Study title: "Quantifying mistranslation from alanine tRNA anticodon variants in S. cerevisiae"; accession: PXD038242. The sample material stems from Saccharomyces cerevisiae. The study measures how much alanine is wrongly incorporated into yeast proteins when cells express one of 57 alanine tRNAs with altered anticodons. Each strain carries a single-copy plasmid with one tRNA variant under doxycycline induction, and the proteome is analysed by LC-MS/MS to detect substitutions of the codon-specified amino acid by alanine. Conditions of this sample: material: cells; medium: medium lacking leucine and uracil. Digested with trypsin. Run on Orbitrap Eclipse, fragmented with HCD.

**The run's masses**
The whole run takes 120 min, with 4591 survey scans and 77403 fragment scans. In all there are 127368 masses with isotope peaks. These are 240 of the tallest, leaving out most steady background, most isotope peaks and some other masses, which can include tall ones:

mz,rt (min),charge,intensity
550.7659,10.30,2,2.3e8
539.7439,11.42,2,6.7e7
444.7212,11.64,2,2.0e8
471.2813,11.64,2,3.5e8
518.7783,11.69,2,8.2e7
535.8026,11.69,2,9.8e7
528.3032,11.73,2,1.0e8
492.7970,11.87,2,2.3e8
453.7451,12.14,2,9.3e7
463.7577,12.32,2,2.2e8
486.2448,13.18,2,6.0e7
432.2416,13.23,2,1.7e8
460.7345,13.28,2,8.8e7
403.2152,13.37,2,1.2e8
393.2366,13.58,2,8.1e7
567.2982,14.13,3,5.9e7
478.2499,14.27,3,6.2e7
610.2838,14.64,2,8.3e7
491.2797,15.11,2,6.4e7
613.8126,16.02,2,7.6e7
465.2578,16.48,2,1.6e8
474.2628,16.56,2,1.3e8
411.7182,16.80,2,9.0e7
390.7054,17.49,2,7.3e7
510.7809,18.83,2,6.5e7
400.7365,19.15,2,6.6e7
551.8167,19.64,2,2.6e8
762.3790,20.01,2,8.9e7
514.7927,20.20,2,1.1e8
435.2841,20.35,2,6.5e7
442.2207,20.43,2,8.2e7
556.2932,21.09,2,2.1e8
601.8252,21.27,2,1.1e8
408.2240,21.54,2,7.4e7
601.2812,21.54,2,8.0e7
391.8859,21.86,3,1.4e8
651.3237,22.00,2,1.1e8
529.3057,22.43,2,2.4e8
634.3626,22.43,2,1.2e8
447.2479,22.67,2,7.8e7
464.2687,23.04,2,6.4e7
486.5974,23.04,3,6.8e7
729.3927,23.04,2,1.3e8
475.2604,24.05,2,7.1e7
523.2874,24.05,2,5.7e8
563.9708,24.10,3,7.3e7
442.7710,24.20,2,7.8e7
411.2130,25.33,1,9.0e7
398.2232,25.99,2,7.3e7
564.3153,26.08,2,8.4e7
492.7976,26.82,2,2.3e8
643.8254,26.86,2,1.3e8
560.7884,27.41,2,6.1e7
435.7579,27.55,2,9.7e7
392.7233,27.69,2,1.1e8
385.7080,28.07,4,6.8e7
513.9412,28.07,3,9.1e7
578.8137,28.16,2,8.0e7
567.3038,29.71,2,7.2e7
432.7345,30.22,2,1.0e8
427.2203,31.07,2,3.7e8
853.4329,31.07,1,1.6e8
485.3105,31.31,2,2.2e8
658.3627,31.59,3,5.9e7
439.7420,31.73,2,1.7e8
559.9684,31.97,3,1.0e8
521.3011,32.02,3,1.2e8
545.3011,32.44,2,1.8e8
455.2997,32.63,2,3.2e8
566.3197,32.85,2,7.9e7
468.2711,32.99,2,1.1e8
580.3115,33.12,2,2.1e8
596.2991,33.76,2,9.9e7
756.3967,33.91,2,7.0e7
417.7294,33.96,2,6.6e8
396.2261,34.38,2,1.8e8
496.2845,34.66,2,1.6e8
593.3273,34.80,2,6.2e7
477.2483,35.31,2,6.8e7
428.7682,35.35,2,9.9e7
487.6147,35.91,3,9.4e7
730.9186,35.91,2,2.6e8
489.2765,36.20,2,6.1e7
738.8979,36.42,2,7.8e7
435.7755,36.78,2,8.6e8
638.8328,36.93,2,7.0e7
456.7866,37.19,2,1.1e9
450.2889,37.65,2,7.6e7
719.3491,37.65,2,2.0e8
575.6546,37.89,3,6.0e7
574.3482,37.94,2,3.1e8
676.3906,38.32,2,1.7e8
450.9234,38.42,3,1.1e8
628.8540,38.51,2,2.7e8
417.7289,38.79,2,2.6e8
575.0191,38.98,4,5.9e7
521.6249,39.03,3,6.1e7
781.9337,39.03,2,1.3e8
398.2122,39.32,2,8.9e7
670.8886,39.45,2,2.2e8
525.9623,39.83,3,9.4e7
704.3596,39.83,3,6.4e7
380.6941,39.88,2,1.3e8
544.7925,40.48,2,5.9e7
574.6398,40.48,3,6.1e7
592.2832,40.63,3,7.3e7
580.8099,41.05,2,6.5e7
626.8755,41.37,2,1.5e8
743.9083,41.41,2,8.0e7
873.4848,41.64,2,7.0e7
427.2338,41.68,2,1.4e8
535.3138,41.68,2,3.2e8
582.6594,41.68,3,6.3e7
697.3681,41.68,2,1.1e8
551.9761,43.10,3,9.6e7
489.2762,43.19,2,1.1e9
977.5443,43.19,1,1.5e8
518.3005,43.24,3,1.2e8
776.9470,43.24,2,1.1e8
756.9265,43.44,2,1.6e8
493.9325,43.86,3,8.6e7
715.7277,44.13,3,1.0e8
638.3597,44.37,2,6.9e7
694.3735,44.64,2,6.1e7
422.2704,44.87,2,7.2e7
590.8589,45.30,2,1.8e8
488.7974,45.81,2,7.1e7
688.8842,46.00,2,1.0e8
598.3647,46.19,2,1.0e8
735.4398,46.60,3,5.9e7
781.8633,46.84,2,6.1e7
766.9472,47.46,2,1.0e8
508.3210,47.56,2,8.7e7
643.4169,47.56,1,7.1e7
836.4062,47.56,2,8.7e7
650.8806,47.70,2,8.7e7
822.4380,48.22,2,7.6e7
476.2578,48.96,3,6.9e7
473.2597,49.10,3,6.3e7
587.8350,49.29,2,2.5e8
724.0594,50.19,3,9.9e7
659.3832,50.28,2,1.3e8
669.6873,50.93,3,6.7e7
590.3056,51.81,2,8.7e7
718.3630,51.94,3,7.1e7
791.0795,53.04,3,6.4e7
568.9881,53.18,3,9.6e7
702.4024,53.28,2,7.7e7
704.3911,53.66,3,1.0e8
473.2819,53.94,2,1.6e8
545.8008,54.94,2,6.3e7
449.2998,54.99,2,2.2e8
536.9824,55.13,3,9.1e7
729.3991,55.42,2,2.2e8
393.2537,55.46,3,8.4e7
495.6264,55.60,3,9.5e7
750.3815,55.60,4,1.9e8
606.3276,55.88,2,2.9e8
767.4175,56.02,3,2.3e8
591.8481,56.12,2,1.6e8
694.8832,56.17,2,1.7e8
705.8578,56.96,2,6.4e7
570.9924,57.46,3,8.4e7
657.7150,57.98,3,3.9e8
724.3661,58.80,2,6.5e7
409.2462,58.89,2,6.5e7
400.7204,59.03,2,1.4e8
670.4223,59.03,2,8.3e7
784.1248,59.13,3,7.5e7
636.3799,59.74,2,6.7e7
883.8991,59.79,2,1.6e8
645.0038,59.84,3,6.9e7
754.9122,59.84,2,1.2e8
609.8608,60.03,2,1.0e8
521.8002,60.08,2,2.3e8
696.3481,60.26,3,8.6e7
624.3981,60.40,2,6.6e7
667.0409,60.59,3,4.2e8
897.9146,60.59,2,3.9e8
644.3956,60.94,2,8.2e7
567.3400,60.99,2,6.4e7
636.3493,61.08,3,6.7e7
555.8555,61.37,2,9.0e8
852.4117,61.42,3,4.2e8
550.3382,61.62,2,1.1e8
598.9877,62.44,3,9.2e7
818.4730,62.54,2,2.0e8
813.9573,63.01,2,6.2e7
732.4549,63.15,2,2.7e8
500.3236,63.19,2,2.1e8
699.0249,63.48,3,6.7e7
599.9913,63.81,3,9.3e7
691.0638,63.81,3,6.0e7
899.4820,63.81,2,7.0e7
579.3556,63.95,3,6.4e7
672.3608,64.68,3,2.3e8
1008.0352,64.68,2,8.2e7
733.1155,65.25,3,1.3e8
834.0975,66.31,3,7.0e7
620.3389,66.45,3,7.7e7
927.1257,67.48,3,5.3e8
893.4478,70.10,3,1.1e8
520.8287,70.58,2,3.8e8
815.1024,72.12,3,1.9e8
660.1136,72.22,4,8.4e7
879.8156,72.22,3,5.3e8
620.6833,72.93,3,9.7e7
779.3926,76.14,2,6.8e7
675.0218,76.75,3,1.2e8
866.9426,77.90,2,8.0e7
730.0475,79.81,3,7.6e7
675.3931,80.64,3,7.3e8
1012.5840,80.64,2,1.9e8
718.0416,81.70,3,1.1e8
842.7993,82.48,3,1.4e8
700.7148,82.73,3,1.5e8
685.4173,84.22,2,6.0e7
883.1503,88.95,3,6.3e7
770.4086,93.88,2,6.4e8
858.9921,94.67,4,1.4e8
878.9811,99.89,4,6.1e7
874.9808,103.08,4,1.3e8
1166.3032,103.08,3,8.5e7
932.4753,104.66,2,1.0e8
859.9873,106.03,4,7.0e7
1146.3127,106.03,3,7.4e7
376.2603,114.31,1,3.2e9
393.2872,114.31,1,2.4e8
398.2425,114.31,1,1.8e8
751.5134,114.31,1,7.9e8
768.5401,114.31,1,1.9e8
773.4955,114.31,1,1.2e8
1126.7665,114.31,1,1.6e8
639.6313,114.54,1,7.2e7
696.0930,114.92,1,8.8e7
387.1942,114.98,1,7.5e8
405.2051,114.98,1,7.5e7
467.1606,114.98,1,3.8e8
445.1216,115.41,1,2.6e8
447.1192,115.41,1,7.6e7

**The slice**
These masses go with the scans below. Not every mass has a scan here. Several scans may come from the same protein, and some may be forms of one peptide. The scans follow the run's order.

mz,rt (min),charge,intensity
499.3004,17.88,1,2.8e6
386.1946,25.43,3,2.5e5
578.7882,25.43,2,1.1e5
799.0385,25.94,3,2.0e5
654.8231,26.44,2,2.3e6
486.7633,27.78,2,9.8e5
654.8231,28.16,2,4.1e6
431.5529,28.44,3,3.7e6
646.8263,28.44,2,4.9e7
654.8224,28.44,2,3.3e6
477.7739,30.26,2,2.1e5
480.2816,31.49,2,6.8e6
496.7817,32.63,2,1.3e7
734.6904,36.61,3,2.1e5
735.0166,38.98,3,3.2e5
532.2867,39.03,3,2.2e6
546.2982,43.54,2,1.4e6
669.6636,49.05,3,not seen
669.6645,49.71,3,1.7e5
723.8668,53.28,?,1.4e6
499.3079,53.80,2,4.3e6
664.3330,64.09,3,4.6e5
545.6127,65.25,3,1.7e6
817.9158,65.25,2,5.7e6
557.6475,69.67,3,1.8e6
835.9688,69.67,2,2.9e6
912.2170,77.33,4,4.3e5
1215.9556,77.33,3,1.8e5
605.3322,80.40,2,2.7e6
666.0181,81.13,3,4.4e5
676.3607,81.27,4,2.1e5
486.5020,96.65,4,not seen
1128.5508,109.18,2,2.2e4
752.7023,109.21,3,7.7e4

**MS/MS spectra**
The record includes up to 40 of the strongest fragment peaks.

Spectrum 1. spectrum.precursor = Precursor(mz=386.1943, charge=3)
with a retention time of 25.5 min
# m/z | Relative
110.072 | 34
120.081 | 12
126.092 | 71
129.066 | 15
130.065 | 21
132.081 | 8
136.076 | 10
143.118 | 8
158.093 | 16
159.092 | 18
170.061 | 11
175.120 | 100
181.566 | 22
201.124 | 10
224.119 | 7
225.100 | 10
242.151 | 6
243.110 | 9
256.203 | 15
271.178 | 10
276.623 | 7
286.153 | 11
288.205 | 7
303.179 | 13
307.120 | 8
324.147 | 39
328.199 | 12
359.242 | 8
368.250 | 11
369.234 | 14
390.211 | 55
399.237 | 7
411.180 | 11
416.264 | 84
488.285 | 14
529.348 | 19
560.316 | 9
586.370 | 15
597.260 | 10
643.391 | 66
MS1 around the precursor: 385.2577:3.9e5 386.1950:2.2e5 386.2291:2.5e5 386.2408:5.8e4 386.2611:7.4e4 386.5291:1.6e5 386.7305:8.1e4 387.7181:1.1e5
Candidates, best first:
- WHSWK[+42.0106]SQR, probability 95%
Fragment assignments: 175.12 y1, 126.09 imm(K(ac)-NH3), 390.21 y3, 324.15 b2, 110.07 imm(H), 159.09 imm(W), 158.09 y1-NH3, 303.18 y2, 411.18 b3, 286.15 y2-NH3, 597.26 b4, 560.32 y4, 143.12 imm(K(ac))
Further peaks fit a co-eluting peptide: GAGGIGALR, charge 2, m/z 386.23; its peaks: 129.07 b2, 243.11 b4, 288.21 y2, 359.24 y3, 416.26 y4, 529.35 y5, 586.37 y6, 643.39 y7

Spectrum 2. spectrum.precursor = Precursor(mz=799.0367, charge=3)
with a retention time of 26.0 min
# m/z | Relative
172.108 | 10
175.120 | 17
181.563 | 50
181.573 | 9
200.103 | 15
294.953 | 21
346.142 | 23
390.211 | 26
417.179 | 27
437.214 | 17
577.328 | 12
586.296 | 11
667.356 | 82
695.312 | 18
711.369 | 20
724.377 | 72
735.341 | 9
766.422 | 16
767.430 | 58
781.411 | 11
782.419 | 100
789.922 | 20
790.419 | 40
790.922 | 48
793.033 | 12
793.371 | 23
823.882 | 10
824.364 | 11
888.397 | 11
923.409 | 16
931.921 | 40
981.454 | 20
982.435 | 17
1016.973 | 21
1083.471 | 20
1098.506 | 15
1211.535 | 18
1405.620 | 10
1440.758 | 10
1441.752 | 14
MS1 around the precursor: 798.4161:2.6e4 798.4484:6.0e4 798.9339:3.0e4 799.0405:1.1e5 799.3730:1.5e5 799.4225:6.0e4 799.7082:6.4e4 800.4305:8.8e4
Candidates, best first: no peptide assigned

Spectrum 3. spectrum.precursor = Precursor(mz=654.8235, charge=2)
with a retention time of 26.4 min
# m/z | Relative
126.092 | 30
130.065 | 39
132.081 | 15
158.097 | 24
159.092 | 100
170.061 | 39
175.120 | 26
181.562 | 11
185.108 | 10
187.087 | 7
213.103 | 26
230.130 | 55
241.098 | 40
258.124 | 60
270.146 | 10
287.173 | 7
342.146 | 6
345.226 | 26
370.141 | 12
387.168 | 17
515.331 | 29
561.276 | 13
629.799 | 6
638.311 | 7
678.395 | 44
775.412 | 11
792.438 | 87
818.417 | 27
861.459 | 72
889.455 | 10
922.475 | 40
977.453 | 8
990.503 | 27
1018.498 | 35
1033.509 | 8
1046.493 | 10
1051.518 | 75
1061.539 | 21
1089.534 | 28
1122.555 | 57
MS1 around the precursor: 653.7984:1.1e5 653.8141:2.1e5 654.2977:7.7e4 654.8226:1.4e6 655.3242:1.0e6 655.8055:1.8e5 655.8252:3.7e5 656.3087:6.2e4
Candidates, best first:
- WAENNYKK[+100.0160]R, probability 45%
- WAENNYK[+100.0160]KR, probability 40%
Positional isomers that this scan does not fully resolve.
Fragment assignments, assuming the first: 159.09 imm(W), 1051.52 y7, 258.12 b2, 1122.56 y8, 230.13 a2, 922.48 y6, 175.12 y1, 387.17 b3, 1033.51 y7-H2O

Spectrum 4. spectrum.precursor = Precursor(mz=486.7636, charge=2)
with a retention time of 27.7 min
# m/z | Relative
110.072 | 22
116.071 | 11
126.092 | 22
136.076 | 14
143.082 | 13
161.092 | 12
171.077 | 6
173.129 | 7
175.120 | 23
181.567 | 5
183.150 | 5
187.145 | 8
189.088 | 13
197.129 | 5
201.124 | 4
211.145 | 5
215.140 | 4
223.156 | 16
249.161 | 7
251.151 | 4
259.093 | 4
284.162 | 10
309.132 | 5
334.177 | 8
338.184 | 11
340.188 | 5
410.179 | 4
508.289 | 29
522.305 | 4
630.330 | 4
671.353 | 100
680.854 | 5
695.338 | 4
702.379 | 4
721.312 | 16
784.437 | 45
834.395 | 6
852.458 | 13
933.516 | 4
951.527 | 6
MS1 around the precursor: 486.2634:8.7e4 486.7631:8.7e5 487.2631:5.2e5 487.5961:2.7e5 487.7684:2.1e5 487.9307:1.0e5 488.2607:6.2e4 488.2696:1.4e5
Candidates, best first:
- STIYK[+42.0106]YR, probability 99%
Fragment assignments: 671.35 y4, 784.44 y5, 508.29 y3, 175.12 y1, 126.09 imm(K(ac)-NH3), 136.08 imm(Y), 189.09 b2, 161.09 a2, 338.18 y2, 284.16 b3-H2O, 334.18 int. YK[+42.0106], 187.15 int. TI-CO, 171.08 b2-H2O, 197.13 int. TI-H2O, 215.14 int. TI

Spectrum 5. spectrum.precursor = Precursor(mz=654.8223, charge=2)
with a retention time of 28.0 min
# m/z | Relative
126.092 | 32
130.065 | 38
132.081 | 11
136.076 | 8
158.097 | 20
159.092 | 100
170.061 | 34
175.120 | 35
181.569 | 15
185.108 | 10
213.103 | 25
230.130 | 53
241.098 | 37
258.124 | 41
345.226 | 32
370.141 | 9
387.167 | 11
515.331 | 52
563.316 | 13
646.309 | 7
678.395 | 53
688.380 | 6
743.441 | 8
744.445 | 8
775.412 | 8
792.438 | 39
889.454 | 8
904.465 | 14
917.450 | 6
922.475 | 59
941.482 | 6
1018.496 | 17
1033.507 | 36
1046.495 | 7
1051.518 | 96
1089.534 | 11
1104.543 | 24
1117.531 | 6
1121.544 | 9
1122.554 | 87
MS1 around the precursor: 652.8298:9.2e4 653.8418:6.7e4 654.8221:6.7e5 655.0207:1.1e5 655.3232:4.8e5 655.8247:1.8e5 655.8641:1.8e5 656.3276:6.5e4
Candidates, best first:
- WAENNYKK[+100.0160]R, probability 45%
- WAENNYK[+100.0160]KR, probability 40%
Positional isomers that this scan does not fully resolve.
Fragment assignments, assuming the first: 159.09 imm(W), 1051.52 y7, 1122.55 y8, 922.48 y6, 230.13 a2, 258.12 b2, 1033.51 y7-H2O, 175.12 y1, 1104.54 y8-H2O, 387.17 b3, 136.08 imm(Y), 646.31 precursor-NH3 2+

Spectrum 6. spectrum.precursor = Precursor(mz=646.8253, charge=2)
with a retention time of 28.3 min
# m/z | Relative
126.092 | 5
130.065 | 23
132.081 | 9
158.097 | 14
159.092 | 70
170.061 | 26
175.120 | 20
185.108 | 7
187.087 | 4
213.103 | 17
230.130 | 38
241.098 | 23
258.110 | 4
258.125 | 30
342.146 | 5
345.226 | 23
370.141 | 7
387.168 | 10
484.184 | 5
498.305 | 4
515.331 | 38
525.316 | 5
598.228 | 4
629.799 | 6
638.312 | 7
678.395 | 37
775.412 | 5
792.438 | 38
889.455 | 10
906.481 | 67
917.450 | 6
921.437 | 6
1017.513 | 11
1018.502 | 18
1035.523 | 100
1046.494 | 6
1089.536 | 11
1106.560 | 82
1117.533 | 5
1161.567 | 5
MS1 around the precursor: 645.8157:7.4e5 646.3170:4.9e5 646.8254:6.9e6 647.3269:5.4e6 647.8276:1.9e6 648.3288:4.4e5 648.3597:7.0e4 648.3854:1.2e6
Candidates, best first:
- WAENNYK[+42.0106]K[+42.0106]R, probability 90%
Fragment assignments: 1035.52 y7, 1106.56 y8, 159.09 imm(W), 906.48 y6, 515.33 y3, 230.13 a2, 792.44 y5, 678.40 y4, 258.13 b2, 345.23 y2, 175.12 y1, 1018.50 y7-NH3, 1017.51 y7-H2O, 1089.54 y8-NH3, 889.46 y6-NH3, 387.17 b3, 638.31 precursor-NH3 2+, 126.09 imm(K(ac)-NH3), 775.41 y5-NH3, 484.18 b4-NH3, 598.23 b5-NH3, 498.31 y3-NH3

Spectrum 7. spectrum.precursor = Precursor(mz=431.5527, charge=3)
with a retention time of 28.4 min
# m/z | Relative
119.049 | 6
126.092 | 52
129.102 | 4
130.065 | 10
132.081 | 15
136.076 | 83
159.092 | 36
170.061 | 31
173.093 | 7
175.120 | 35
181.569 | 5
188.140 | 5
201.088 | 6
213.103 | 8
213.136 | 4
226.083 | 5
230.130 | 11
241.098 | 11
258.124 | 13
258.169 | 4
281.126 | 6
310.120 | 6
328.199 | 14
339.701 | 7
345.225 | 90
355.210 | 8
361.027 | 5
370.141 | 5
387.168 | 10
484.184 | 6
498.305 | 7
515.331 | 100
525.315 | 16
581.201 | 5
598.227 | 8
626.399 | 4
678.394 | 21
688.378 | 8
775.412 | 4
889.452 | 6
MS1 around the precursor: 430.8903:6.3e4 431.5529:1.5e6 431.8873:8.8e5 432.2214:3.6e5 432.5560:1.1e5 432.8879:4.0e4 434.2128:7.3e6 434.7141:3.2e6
The same neutral mass as scan 6, at another charge and at about the same time. Recurring here: that scan's b2, b3, y1, y2, y3 and y4.
Candidates, best first:
- WAENNYK[+42.0106]K[+42.0106]R, probability 90%
Fragment assignments: 515.33 y3, 345.23 y2, 136.08 imm(Y), 126.09 imm(K(ac)-NH3), 159.09 imm(W), 175.12 y1, 678.39 y4, 328.20 y2-NH3, 258.12 b2, 230.13 a2, 387.17 b3, 598.23 b5-NH3, 498.31 y3-NH3, 339.70 y4 2+, 173.09 int. AE-CO, 889.45 y6-NH3, 201.09 int. AE, 484.18 b4-NH3, 775.41 y5-NH3, 258.17 y3 2+

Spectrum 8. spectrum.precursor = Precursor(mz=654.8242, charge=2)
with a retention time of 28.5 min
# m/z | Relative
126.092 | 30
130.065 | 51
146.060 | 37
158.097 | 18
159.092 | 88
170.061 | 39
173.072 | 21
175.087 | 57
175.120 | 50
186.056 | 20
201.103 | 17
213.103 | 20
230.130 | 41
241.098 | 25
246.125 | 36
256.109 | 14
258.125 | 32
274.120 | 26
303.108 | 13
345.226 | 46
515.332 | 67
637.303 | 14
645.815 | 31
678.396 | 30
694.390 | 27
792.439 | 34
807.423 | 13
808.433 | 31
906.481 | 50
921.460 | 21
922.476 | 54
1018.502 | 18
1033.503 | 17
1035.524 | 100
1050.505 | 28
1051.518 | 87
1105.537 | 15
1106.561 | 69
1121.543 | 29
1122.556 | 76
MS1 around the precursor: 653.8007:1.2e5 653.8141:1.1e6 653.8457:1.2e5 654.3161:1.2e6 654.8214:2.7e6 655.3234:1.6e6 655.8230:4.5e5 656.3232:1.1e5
Against scan 7, the neutral mass is about 16.00 Da heavier. Recurring here: that scan's b2 and y1. Shifted by that mass: that scan's y4 to 694.39.
Candidates, best first:
- WAENNYK[+100.0160]KR, probability 50%
- WAENNYKK[+100.0160]R, probability 35%
Positional isomers that this scan does not fully resolve.
Fragment assignments, assuming the first: 159.09 imm(W), 1051.52 y7, 1122.56 y8, 922.48 y6, 175.12 y1, 230.13 a2, 258.13 b2, 645.82 precursor-H2O 2+, 808.43 y5, 694.39 y4, 1033.50 y7-H2O, 1105.54 y8-NH3

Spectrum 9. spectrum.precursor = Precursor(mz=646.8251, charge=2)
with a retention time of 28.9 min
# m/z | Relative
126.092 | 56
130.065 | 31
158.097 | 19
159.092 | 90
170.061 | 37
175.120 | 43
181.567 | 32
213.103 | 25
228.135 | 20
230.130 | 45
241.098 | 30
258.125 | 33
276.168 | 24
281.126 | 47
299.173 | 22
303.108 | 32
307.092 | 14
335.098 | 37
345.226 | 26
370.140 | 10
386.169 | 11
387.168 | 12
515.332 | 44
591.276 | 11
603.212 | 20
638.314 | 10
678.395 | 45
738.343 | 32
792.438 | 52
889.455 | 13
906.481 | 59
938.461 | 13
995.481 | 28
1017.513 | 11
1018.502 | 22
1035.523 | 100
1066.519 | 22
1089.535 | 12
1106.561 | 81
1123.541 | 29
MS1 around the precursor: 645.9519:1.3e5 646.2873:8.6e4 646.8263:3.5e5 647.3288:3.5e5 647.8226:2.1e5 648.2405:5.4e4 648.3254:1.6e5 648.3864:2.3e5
The same precursor as scan 6. Shared peaks include that scan's y1, y2, y3, y4, y5, y6, y7 and y8.
Candidates, best first:
- WAENNYK[+42.0106]K[+42.0106]R, probability 90%
Fragment assignments: 1035.52 y7, 159.09 imm(W), 1106.56 y8, 906.48 y6, 126.09 imm(K(ac)-NH3), 792.44 y5, 230.13 a2, 678.40 y4, 515.33 y3, 175.12 y1, 258.13 b2, 345.23 y2, 1018.50 y7-NH3, 889.46 y6-NH3, 387.17 b3, 1089.54 y8-NH3, 1017.51 y7-H2O, 638.31 precursor-NH3 2+

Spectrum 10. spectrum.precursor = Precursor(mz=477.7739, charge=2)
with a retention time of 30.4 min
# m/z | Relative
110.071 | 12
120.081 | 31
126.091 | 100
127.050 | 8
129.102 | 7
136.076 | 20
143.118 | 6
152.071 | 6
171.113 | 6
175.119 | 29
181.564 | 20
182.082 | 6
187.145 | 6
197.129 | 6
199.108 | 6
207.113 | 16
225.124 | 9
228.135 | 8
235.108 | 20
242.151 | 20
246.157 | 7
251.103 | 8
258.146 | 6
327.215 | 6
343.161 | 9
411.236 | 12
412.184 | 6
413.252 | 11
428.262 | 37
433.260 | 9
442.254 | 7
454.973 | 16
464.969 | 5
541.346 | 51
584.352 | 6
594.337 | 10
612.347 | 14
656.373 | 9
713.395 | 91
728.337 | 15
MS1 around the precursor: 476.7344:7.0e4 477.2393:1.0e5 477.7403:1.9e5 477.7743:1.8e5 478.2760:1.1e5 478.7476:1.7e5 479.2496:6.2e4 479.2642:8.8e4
Candidates, best first:
- AK[+42.0106]GDIPGVR, probability 99%
Fragment assignments: 126.09 imm(K(ac)-NH3), 713.40 y7, 541.35 y5, 428.26 y4, 175.12 y1, 242.15 b2, 411.24 y4-NH3, 656.37 y6, 343.16 int. K[+42.0106]GD, 225.12 b2-NH3, 442.25 y8 2+, 143.12 imm(K(ac))

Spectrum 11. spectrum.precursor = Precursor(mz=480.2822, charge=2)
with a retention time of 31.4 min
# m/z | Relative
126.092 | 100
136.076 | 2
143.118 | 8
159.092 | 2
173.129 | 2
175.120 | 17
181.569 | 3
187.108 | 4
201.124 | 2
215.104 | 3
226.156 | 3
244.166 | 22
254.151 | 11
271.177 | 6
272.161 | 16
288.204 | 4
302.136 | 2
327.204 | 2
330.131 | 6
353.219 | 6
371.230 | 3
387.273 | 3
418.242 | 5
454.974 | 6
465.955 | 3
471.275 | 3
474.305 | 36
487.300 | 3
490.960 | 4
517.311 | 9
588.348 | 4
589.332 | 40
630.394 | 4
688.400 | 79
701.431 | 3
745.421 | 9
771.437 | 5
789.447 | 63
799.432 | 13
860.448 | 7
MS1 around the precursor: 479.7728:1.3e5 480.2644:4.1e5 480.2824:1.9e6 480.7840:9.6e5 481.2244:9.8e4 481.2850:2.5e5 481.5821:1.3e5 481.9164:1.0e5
Candidates, best first:
- K[+42.0106]TVDSVIR, probability 99%
Fragment assignments: 126.09 imm(K(ac)-NH3), 688.40 y6, 789.45 y7, 589.33 y5, 474.31 y4, 244.17 a2, 175.12 y1, 272.16 b2, 254.15 b2-H2O, 143.12 a1, 353.22 b3-H2O, 271.18 y2-NH3, 771.44 y7-H2O, 288.20 y2, 187.11 int. SV, 215.10 int. VD, 387.27 y3, 471.28 precursor-H2O 2+, 371.23 b3, 201.12 int. TV, 302.14 int. VDS, 173.13 int. TV-CO

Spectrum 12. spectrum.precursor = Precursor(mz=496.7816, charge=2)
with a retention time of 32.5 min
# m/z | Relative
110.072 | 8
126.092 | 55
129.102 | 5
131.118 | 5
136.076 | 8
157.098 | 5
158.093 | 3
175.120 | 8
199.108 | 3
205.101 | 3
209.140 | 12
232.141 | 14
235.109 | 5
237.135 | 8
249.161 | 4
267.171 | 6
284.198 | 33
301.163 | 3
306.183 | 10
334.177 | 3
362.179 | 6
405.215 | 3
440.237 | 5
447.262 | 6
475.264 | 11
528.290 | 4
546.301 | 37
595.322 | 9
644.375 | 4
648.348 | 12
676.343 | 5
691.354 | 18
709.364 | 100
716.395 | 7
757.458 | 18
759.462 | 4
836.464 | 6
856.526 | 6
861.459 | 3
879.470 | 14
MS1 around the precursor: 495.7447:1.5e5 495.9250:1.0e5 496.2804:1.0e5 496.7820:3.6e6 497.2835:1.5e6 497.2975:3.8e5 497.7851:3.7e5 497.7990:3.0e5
Candidates, best first:
- GVAK[+42.0106]SSFVR, probability 90%
Fragment assignments: 126.09 imm(K(ac)-NH3), 595.32 y5, 175.12 y1, 836.46 y7, 129.10 a2, 157.10 b2, 158.09 y1-NH3

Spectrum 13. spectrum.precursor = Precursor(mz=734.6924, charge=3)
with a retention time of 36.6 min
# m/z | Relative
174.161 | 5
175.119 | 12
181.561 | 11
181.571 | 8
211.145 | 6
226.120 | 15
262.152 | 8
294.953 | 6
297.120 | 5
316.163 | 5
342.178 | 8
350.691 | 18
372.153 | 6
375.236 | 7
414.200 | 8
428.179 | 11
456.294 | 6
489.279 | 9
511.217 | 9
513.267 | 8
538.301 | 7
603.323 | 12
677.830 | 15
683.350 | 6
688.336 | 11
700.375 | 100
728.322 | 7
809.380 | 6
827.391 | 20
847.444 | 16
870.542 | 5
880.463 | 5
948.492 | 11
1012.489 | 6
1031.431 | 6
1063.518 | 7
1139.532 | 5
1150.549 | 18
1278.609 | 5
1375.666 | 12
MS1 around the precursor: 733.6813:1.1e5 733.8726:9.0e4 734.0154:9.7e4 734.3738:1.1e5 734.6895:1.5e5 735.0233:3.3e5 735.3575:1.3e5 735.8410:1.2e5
Candidates, best first:
- EANPSTQVPQSDTFPNGSK[+42.0106]R, probability 99%
Fragment assignments: 700.38 y6, 827.39 b8, 1150.55 y10, 350.69 y6 2+, 847.44 y7, 226.12 int. PQ, 1375.67 y12, 175.12 y1, 603.32 y5, 428.18 int. PQSD, 948.49 y8, 688.34 y12 2+, 489.28 y4, 513.27 int. PSTQV, 414.20 int. PSTQ, 342.18 y6-NH3 2+, 1063.52 y9, 728.32 b7, 809.38 b8-H2O, 683.35 y6-NH3, 297.12 b3-H2O, 1278.61 y11, 1139.53 b11

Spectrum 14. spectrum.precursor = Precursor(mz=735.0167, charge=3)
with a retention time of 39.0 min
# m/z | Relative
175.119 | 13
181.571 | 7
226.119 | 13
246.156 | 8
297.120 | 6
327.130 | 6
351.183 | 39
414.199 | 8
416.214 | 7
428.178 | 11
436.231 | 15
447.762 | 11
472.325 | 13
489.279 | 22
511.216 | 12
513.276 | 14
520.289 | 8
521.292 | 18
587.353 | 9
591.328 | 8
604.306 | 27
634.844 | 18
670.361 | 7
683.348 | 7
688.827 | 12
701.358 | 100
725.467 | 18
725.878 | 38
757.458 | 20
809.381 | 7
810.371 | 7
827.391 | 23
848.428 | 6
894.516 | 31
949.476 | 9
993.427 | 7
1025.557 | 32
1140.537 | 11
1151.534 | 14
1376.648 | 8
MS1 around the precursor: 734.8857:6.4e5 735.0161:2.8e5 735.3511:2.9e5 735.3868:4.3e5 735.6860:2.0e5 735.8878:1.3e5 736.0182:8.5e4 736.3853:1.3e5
Candidates, best first:
- EANPSTQVPQSDTFPNGSK[+43.0058]R, probability 40%
- another sequence or form, probability 60%
Fragment assignments: 701.36 y6, 351.18 y6 2+, 604.31 y5, 827.39 b8, 1151.53 y10, 175.12 y1, 688.83 y12 2+, 949.48 y8, 1376.65 y12, 683.35 y6-H2O, 809.38 b8-H2O, 416.21 y7-NH3 2+, 810.37 b8-NH3, 848.43 y7, 297.12 b3-H2O

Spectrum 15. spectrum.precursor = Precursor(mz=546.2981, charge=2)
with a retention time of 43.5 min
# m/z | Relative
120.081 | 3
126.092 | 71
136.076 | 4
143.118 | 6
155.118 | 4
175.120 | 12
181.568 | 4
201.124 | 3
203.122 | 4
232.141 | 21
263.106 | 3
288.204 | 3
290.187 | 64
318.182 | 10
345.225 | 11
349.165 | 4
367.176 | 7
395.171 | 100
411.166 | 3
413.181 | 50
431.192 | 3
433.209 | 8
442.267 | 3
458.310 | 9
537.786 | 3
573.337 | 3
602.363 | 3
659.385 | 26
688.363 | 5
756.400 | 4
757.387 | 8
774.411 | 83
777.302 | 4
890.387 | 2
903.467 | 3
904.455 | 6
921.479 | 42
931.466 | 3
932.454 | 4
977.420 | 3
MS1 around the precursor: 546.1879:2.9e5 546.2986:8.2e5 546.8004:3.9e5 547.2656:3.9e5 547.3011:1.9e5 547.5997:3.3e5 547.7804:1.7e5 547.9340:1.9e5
Candidates, best first:
- K[+42.0106]FDNSLIGR, probability 99%
Fragment assignments: 774.41 y7, 126.09 imm(K(ac)-NH3), 290.19 a2, 921.48 y8, 659.39 y6, 232.14 y2, 175.12 y1, 345.23 y3, 318.18 b2, 458.31 y4, 433.21 b3, 757.39 y7-NH3, 143.12 a1, 904.46 y8-NH3, 756.40 y7-H2O, 120.08 imm(F), 201.12 int. SL, 903.47 y8-H2O, 537.79 precursor-NH3 2+

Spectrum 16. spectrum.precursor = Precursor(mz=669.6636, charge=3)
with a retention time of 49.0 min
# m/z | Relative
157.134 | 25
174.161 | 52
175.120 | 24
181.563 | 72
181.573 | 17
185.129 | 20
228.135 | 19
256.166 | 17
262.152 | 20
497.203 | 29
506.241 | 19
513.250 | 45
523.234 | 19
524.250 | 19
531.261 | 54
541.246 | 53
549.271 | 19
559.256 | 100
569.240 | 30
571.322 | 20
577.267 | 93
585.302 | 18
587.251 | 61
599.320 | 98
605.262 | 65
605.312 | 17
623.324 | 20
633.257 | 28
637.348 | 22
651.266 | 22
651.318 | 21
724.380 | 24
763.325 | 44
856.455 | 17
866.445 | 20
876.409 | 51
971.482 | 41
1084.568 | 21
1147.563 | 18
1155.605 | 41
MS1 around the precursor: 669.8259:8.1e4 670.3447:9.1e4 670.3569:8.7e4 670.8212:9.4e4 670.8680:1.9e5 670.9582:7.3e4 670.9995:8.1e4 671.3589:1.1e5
Candidates, best first:
- EVSK[+42.0106]NLM[+15.9949]TK[+42.0106]LEEQDSR, probability 40%
- another sequence or form, probability 60%
Fragment assignments: 876.41 y7, 763.33 y6, 175.12 y1, 262.15 y2, 1147.56 y9

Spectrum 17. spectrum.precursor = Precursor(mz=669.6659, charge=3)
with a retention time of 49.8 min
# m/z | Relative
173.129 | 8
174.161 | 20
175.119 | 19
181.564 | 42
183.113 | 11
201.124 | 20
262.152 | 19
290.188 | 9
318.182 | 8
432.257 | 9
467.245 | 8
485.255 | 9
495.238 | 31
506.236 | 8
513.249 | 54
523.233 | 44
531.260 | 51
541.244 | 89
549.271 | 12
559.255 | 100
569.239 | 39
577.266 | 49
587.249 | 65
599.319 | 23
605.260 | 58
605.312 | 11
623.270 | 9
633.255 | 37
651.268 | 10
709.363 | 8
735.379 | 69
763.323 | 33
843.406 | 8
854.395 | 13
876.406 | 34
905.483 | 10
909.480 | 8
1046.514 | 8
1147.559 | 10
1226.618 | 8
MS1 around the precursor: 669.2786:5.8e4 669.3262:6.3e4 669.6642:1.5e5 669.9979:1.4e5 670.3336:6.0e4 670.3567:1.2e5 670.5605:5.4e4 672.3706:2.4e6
Candidates, best first:
- EVSK[+42.0106]NLM[+15.9949]TK[+42.0106]LEEQDSR, probability 40%
- another sequence or form, probability 60%
Fragment assignments: 876.41 y7, 763.32 y6, 201.12 a2, 262.15 y2, 175.12 y1, 1147.56 y9, 1046.51 y8

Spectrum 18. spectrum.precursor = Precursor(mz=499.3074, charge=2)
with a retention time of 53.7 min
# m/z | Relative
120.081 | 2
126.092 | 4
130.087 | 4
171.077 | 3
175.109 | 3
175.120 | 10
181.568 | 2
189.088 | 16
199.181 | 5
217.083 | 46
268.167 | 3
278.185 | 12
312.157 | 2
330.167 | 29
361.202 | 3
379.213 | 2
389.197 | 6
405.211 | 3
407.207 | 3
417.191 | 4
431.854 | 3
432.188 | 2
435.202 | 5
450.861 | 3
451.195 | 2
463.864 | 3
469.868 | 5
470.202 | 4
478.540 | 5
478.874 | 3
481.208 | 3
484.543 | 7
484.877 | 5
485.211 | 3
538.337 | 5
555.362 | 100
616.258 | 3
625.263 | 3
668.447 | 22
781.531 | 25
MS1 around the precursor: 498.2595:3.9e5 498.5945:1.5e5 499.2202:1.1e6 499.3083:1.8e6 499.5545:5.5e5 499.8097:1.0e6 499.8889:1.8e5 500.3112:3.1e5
Candidates, best first:
- SELLPK[+42.0106]LR, probability 98%
Fragment assignments: 555.36 y4, 217.08 b2, 330.17 b3, 781.53 y6, 668.45 y5, 189.09 a2, 278.19 y4 2+, 175.12 y1, 538.34 y4-NH3, 126.09 imm(K(ac)-NH3), 268.17 int. PK[+42.0106], 312.16 b3-H2O

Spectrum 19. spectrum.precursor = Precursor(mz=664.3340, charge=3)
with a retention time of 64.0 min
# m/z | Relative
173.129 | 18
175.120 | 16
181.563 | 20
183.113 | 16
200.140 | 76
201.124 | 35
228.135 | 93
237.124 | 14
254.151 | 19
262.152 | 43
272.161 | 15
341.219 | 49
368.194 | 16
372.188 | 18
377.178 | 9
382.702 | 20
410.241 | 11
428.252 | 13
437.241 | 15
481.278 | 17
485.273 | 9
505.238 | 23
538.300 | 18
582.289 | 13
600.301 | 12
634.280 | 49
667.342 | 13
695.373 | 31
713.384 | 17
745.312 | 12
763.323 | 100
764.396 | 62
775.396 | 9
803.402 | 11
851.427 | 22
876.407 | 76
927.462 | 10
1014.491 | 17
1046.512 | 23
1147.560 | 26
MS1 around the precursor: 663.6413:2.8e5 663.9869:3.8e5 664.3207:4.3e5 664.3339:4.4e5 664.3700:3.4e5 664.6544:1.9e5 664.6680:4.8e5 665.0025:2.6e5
Candidates, best first:
- EVSK[+42.0106]NLMTK[+42.0106]LEEQDSR, probability 85%
- another sequence or form, probability 15%
Fragment assignments: 763.32 y6, 228.14 int. NL, 876.41 y7, 200.14 int. NL-CO, 634.28 y5, 262.15 y2, 201.12 a2, 695.37 b6-H2O, 1147.56 y9, 505.24 y4, 1046.51 y8, 254.15 int. TK[+42.0106]-H2O, 372.19 int. SK[+42.0106]N, 713.38 b6, 175.12 y1, 272.16 int. TK[+42.0106], 582.29 b5-H2O, 745.31 y6-H2O, 600.30 b5, 927.46 b8-H2O, 377.18 y3, 485.27 int. SK[+42.0106]NL

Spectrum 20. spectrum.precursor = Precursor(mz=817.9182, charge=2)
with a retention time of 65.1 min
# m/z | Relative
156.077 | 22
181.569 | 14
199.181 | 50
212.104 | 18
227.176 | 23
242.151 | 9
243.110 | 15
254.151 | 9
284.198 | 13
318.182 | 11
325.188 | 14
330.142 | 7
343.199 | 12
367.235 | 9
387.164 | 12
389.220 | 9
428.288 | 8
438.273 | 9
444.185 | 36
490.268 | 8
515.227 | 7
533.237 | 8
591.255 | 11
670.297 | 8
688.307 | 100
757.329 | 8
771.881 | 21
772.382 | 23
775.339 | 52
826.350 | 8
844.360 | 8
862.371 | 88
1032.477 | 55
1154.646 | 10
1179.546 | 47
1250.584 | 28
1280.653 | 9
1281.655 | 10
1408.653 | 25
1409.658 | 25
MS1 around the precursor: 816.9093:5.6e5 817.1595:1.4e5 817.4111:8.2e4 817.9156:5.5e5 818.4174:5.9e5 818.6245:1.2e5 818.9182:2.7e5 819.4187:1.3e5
Candidates, best first:
- LLGTAFK[+42.0106]SSPFGGSSH, probability 99%
Fragment assignments: 688.31 y7, 862.37 y9, 1032.48 y10, 775.34 y8, 199.18 a2, 1179.55 y11, 444.19 y5, 1250.58 y12, 1409.66 y14 M+1, 1408.65 y14, 227.18 b2, 156.08 y1, 243.11 y2, 284.20 b3, 343.20 int. LGTA, 387.16 y4, 318.18 int. FK[+42.0106], 591.26 y6, 389.22 int. AFK[+42.0106], 438.27 b5-H2O, 367.24 b4-H2O, 670.30 y7-H2O, 844.36 y9-H2O, 490.27 int. TAFK[+42.0106], 757.33 y8-H2O, 533.24 int. PFGGSS, 330.14 y3

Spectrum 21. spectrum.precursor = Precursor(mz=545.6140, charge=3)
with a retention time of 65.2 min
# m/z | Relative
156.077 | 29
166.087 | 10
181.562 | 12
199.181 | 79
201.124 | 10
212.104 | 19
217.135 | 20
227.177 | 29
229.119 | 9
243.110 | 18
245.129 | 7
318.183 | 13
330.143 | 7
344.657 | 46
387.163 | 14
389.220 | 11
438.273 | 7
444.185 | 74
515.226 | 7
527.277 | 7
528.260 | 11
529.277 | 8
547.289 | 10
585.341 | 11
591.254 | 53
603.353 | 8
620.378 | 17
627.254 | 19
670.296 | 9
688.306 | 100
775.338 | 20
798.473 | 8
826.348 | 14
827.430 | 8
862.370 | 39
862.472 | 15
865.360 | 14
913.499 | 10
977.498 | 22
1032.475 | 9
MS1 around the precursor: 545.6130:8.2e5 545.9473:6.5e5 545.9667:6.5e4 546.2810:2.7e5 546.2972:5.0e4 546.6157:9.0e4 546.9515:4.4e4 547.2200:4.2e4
The same neutral mass as scan 20, in a different charge state and at about the same time. Shared peaks include that scan's y3, y4, y5, y6, y7, y8, y9 and y10.
Candidates, best first:
- LLGTAFK[+42.0106]SSPFGGSSH, probability 99%
Fragment assignments: 688.31 y7, 199.18 a2, 444.19 y5, 591.25 y6, 344.66 y7 2+, 862.37 y9, 227.18 b2, 156.08 y1, 217.14 int. PF-CO, 775.34 y8, 243.11 y2, 387.16 y4, 318.18 int. FK[+42.0106], 585.34 b6-H2O, 389.22 int. AFK[+42.0106], 670.30 y7-H2O, 1032.48 y10, 603.35 b6, 438.27 b5-H2O, 330.14 y3, 245.13 int. PF

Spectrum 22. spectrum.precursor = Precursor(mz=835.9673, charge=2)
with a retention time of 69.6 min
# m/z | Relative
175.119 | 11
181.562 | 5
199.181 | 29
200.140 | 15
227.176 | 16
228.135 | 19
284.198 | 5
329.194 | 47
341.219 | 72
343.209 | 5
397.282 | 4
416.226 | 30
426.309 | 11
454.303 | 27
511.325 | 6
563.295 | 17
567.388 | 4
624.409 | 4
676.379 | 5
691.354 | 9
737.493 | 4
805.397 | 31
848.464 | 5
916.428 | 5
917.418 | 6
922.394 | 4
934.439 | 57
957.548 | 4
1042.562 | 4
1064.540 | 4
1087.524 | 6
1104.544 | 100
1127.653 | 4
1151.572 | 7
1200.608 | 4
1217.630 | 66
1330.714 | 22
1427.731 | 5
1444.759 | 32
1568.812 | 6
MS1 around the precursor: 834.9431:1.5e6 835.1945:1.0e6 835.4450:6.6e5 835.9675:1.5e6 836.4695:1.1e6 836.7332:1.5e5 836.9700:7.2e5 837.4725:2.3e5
Candidates, best first:
- LINLLK[+42.0106]ENQFSPGR, probability 99%
Fragment assignments: 1104.54 y9, 341.22 b3, 1217.63 y10, 934.44 y8, 329.19 y3, 1444.76 y12, 805.40 y7, 416.23 y4, 199.18 a2, 454.30 b4, 1330.71 y11, 228.14 int. IN, 563.30 y5, 227.18 b2, 200.14 int. IN-CO, 426.31 a4, 175.12 y1, 691.35 y6, 511.33 int. NLLK[+42.0106], 1087.52 y9-NH3, 917.42 y8-NH3, 284.20 int. LK[+42.0106], 916.43 y8-H2O, 1427.73 y12-NH3, 567.39 b5, 1200.61 y10-NH3, 397.28 int. LLK[+42.0106], 737.49 b6

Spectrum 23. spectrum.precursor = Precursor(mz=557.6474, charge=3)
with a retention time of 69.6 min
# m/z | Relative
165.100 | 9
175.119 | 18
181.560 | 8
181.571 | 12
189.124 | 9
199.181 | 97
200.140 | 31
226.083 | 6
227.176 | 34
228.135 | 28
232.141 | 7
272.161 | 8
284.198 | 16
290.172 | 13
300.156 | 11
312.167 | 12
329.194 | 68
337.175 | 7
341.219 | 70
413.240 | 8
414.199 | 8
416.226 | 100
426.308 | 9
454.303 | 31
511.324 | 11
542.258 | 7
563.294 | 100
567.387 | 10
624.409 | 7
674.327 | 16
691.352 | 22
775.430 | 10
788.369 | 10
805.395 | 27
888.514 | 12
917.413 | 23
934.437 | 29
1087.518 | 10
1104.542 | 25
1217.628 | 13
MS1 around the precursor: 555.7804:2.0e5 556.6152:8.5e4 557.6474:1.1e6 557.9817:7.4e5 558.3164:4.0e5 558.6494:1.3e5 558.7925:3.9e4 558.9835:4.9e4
Same neutral mass as scan 22, at another charge and at about the same time. Shared peaks include that scan's y3, y4, y5, y6, y7, y8, y9 and y10.
Candidates, best first:
- LINLLK[+42.0106]ENQFSPGR, probability 99%
Fragment assignments: 563.29 y5, 416.23 y4, 199.18 a2, 341.22 b3, 329.19 y3, 227.18 b2, 200.14 int. IN-CO, 454.30 b4, 934.44 y8, 228.14 int. IN, 805.40 y7, 1104.54 y9, 917.41 y8-NH3, 691.35 y6, 175.12 y1, 674.33 y6-NH3, 284.20 int. LK[+42.0106], 1217.63 y10, 312.17 y3-NH3, 300.16 int. K[+42.0106]E, 511.32 int. NLLK[+42.0106], 788.37 y7-NH3, 1087.52 y9-NH3, 567.39 b5, 426.31 a4, 165.10 y3 2+, 414.20 int. K[+42.0106]EN, 272.16 int. K[+42.0106]E-CO, 413.24 int. LK[+42.0106]E, 232.14 y2, 542.26 int. K[+42.0106]ENQ, 337.18 y6-H2O 2+

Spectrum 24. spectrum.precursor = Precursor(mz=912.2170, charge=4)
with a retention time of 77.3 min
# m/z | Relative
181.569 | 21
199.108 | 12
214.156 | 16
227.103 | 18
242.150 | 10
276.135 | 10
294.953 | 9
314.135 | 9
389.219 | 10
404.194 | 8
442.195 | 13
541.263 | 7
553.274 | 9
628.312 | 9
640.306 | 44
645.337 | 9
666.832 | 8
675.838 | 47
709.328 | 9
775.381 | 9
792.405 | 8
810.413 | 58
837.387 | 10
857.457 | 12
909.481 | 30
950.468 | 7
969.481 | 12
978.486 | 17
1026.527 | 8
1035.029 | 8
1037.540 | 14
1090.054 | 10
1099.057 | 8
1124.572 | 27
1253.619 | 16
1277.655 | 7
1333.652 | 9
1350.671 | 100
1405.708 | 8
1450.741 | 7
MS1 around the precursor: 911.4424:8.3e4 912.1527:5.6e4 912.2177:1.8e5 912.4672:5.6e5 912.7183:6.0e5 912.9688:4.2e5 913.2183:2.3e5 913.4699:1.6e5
Candidates, best first:
- QIFQQFGK[+42.0106]DLLATHGNDIQVPESQVK[+42.0106]SNYTR, probability 70%
- another sequence or form, probability 30%
Fragment assignments: 1350.67 y11, 810.41 y6, 675.84 y11 2+, 640.31 y5, 909.48 y7, 1124.57 y9, 227.10 int. PE, 978.49 b17 2+, 214.16 a2, 1253.62 y10, 1037.54 y8, 442.20 int. PESQ, 199.11 int. PE-CO, 969.48 b17-H2O 2+, 276.14 int. FQ, 1090.05 b19-H2O 2+, 242.15 b2, 389.22 b3, 1333.65 y11-NH3, 314.14 int. PES, 628.31 b5-NH3, 645.34 b5, 553.27 y4, 775.38 b6-NH3, 404.19 int. FQQ, 792.41 b6, 1099.06 b19 2+, 666.83 y11-H2O 2+, 1035.03 b18 2+, 541.26 int. PESQV

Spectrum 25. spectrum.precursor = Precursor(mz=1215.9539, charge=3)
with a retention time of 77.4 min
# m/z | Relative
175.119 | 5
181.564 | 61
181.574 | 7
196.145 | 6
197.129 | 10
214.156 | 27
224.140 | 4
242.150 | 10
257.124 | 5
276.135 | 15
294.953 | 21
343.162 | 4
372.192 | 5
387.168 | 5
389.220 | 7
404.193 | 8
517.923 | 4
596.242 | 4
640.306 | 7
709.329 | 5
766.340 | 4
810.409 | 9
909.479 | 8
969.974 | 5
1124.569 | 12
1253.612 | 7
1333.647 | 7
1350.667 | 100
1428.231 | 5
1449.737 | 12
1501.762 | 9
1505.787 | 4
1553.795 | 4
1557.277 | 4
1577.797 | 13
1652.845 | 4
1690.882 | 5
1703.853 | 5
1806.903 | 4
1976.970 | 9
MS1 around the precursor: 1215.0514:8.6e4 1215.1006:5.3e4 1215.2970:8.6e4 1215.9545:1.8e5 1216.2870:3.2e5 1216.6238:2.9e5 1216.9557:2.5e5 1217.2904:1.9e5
Candidates, best first:
- QIFQQFGK[+42.0106]DLLATHGNDIQVPESQVK[+42.0106]SNYTR, probability 35%
- another sequence or form, probability 65%
Fragment assignments: 1350.67 y11, 214.16 a2, 276.14 int. FQ, 1577.80 y13, 1449.74 y12, 1124.57 y9, 197.13 int. VP, 242.15 b2, 1976.97 y17, 810.41 y6, 909.48 y7, 404.19 int. FQQ, 640.31 y5, 389.22 b3, 1253.61 y10, 1333.65 y11-NH3, 372.19 b3-NH3, 257.12 int. QQ, 175.12 y1, 1690.88 y14, 969.97 b17-NH3 2+, 1652.85 b14-NH3, 224.14 b2-H2O, 343.16 int. GK[+42.0106]D

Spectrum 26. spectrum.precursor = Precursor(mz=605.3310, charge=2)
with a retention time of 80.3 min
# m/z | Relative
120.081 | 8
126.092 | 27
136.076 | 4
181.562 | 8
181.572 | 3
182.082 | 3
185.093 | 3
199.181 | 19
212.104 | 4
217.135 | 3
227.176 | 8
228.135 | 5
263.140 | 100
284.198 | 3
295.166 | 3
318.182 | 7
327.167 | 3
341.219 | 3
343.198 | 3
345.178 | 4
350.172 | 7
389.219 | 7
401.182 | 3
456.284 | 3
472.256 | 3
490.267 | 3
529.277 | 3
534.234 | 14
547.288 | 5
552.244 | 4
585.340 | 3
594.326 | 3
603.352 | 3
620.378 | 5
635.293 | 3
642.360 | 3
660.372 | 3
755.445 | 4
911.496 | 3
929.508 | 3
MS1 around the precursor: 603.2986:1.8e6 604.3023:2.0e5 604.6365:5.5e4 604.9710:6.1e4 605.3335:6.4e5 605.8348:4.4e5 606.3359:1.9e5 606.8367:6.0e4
Against scan 21, the neutral mass is about 425.17 Da lighter. Shared peaks include scan 21's b2 and b6. Moved by the same mass: that scan's y7 to 263.14 (y2 here), y8 to 350.17 (y3 here).
Candidates, best first:
- LLGTAFK[+42.0106]SSPF, probability 99%
Fragment assignments: 263.14 y2, 126.09 imm(K(ac)-NH3), 199.18 a2, 227.18 b2, 120.08 imm(F), 350.17 y3, 389.22 int. AFK[+42.0106], 318.18 int. FK[+42.0106], 755.45 b7-H2O, 345.18 int. K[+42.0106]SS, 490.27 int. TAFK[+42.0106], 585.34 b6-H2O, 185.09 int. SP, 929.51 b9-H2O, 603.35 b6, 456.28 b5, 327.17 int. K[+42.0106]SS-H2O, 343.20 int. LGTA, 284.20 b3

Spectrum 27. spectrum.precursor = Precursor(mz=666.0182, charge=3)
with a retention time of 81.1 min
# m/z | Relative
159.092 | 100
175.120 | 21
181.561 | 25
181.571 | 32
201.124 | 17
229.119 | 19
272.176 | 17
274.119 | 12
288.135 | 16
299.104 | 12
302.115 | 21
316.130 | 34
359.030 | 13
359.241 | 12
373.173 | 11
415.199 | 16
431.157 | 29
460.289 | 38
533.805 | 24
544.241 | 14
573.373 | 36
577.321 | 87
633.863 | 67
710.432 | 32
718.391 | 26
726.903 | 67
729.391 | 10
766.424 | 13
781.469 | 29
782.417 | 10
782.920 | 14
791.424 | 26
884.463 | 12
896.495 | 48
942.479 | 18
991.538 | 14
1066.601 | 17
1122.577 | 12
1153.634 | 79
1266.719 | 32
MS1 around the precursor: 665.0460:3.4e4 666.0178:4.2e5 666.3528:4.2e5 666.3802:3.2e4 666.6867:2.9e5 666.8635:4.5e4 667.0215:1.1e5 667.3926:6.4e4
Candidates, best first:
- IDWEWLSK[+42.0106]DAHITALR, probability 99%
Fragment assignments: 159.09 imm(W), 577.32 y10 2+, 1153.63 y10, 726.90 y12 2+, 633.86 y11 2+, 896.50 y8, 460.29 y4, 573.37 y5, 316.13 int. WE, 710.43 y6, 1266.72 y11, 781.47 y7, 431.16 int. DWE, 791.42 y13 2+, 718.39 y12-NH3 2+, 533.81 y9 2+, 302.12 int. DW, 175.12 y1, 229.12 b2, 1066.60 y9, 201.12 a2, 288.14 int. WE-CO, 415.20 b3, 544.24 b4, 782.92 y13-H2O 2+ M+1, 359.24 y3, 274.12 int. DW-CO, 884.46 y14 2+, 373.17 int. SK[+42.0106]D, 782.42 y13-H2O 2+

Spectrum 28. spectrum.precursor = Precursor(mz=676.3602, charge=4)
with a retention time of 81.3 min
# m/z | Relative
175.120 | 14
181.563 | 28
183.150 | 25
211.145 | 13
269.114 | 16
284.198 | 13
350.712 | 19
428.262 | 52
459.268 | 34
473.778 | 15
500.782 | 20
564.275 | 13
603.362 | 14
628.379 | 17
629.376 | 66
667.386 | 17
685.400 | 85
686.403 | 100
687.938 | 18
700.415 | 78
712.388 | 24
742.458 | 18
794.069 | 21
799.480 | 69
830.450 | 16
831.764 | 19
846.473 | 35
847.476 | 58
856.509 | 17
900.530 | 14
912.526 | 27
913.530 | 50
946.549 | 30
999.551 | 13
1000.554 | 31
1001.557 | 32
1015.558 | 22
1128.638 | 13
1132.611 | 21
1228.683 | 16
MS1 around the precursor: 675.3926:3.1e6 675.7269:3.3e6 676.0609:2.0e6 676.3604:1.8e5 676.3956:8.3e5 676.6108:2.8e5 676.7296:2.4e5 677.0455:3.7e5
Candidates, best first:
- IPIGYWHVEDGK[+42.0106]HLDSLPFAPLR, probability 90%
Fragment assignments: 700.42 y6, 183.15 a2, 712.39 b6-H2O, 1015.56 y9, 350.71 y6 2+, 175.12 y1, 900.53 y8, 603.36 y5, 1128.64 y10, 211.15 b2

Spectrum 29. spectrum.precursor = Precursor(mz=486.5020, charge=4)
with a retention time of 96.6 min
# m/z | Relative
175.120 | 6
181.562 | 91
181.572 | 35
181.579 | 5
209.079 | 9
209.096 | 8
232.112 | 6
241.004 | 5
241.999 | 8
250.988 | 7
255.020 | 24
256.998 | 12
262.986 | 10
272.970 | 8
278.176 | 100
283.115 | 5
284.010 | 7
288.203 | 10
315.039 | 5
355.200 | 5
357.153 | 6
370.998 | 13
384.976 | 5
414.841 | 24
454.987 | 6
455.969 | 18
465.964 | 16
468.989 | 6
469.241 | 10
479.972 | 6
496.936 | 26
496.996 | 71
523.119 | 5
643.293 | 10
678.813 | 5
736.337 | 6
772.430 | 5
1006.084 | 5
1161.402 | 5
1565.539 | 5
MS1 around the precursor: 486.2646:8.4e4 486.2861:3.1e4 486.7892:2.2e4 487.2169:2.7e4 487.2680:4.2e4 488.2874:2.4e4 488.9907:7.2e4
Candidates, best first: no reliable match

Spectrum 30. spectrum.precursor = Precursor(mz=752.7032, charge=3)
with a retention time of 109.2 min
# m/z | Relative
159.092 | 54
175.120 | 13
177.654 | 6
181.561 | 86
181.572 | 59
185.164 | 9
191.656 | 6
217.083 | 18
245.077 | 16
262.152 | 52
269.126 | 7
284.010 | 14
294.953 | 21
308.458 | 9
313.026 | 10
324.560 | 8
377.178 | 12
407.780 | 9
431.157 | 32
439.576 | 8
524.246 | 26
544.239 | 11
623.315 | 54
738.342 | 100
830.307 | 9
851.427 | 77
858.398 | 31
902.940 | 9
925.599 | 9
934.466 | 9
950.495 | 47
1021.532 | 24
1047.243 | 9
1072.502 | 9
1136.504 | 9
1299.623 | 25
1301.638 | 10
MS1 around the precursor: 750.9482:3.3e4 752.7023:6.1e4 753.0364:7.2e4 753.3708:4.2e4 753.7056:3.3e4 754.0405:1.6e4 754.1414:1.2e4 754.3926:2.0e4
Candidates, best first:
- DEWLTNVVDYAVLDVFDSR, probability 99%
Fragment assignments: 738.34 y6, 851.43 y7, 623.32 y5, 159.09 imm(W), 262.15 y2, 950.50 y8, 431.16 b3, 858.40 b7, 524.25 y4, 1299.62 y11, 1021.53 y9, 217.08 a2, 245.08 b2, 175.12 y1, 377.18 y3, 544.24 b4, 1072.50 b9

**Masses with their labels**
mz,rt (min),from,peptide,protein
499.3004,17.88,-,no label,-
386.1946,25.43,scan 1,WHSWK[+42.0106]SQR,YBR056W
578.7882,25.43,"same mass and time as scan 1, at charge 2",WHSWK[+42.0106]SQR,YBR056W
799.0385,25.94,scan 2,no label,-
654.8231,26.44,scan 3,WAENNYKK[+100.0160]R (site uncertain),RPS23A
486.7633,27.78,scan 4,STIYK[+42.0106]YR,YBR056W
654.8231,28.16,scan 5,WAENNYKK[+100.0160]R (site uncertain),RPS23A
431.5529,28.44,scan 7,WAENNYK[+42.0106]K[+42.0106]R,RPS23A
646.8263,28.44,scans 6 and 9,WAENNYK[+42.0106]K[+42.0106]R,RPS23A
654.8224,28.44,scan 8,WAENNYK[+100.0160]KR (site uncertain),RPS23A
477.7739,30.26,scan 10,AK[+42.0106]GDIPGVR,RPS23A
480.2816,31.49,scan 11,K[+42.0106]TVDSVIR,EMC1
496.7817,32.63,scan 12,GVAK[+42.0106]SSFVR,YBR230W-A
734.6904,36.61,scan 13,EANPSTQVPQSDTFPNGSK[+42.0106]R,NDE1
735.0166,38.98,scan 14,EANPSTQVPQSDTFPNGSK[+43.0058]R (only a guess),"NDE1, if the peptide is right"
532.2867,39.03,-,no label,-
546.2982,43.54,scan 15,K[+42.0106]FDNSLIGR,YBR056W
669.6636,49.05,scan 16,EVSK[+42.0106]NLM[+15.9949]TK[+42.0106]LEEQDSR (only a guess),"NDE1, if the peptide is right"
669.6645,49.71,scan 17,EVSK[+42.0106]NLM[+15.9949]TK[+42.0106]LEEQDSR (only a guess),"NDE1, if the peptide is right"
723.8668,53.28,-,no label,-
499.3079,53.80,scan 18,SELLPK[+42.0106]LR,AHA1
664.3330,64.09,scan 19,EVSK[+42.0106]NLMTK[+42.0106]LEEQDSR,NDE1
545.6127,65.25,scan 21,LLGTAFK[+42.0106]SSPFGGSSH,RPS23A
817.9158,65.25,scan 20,LLGTAFK[+42.0106]SSPFGGSSH,RPS23A
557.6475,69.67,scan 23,LINLLK[+42.0106]ENQFSPGR,EMC1
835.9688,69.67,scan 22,LINLLK[+42.0106]ENQFSPGR,EMC1
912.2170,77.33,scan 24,QIFQQFGK[+42.0106]DLLATHGNDIQVPESQVK[+42.0106]SNYTR (uncertain),"AHA1, if the peptide is right"
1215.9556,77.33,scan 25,QIFQQFGK[+42.0106]DLLATHGNDIQVPESQVK[+42.0106]SNYTR (only a guess),"AHA1, if the peptide is right"
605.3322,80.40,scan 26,LLGTAFK[+42.0106]SSPF,RPS23A
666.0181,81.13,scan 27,IDWEWLSK[+42.0106]DAHITALR,YBR056W
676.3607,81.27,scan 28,IPIGYWHVEDGK[+42.0106]HLDSLPFAPLR,YBR056W
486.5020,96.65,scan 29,no label,-
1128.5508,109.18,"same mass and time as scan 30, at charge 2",DEWLTNVVDYAVLDVFDSR,EMC1
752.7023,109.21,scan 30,DEWLTNVVDYAVLDVFDSR,EMC1

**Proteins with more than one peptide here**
- Scans 1, 4, 15, 27 and 28: 5 peptides of Uncharacterized glycosyl hydrolase YBR056W (YBR056W, P38081). These scans cover residues 38-44, 109-147 and 454-470 of its 501 residues.
- Scans 3, 5, 6, 7, 8, 9, 10, 20, 21 and 26: 4 peptides of Small ribosomal subunit protein uS12A (RPS23A, P0CX29). These scans cover residues 24-48 and 113-121 of its 145 residues.
- Scans 11, 22, 23 and 30: 3 peptides of ER membrane protein complex subunit 1 (EMC1, P25574). These scans cover residues 213-231, 263-276 and 377-384 of its 760 residues.
- Scans 13 and 19: 2 peptides of External NADH-ubiquinone oxidoreductase 1, mitochondrial (NDE1, P40215). These scans cover residues 93-112 and 387-402 of its 560 residues. Scans 14, 16 and 17 may belong here too.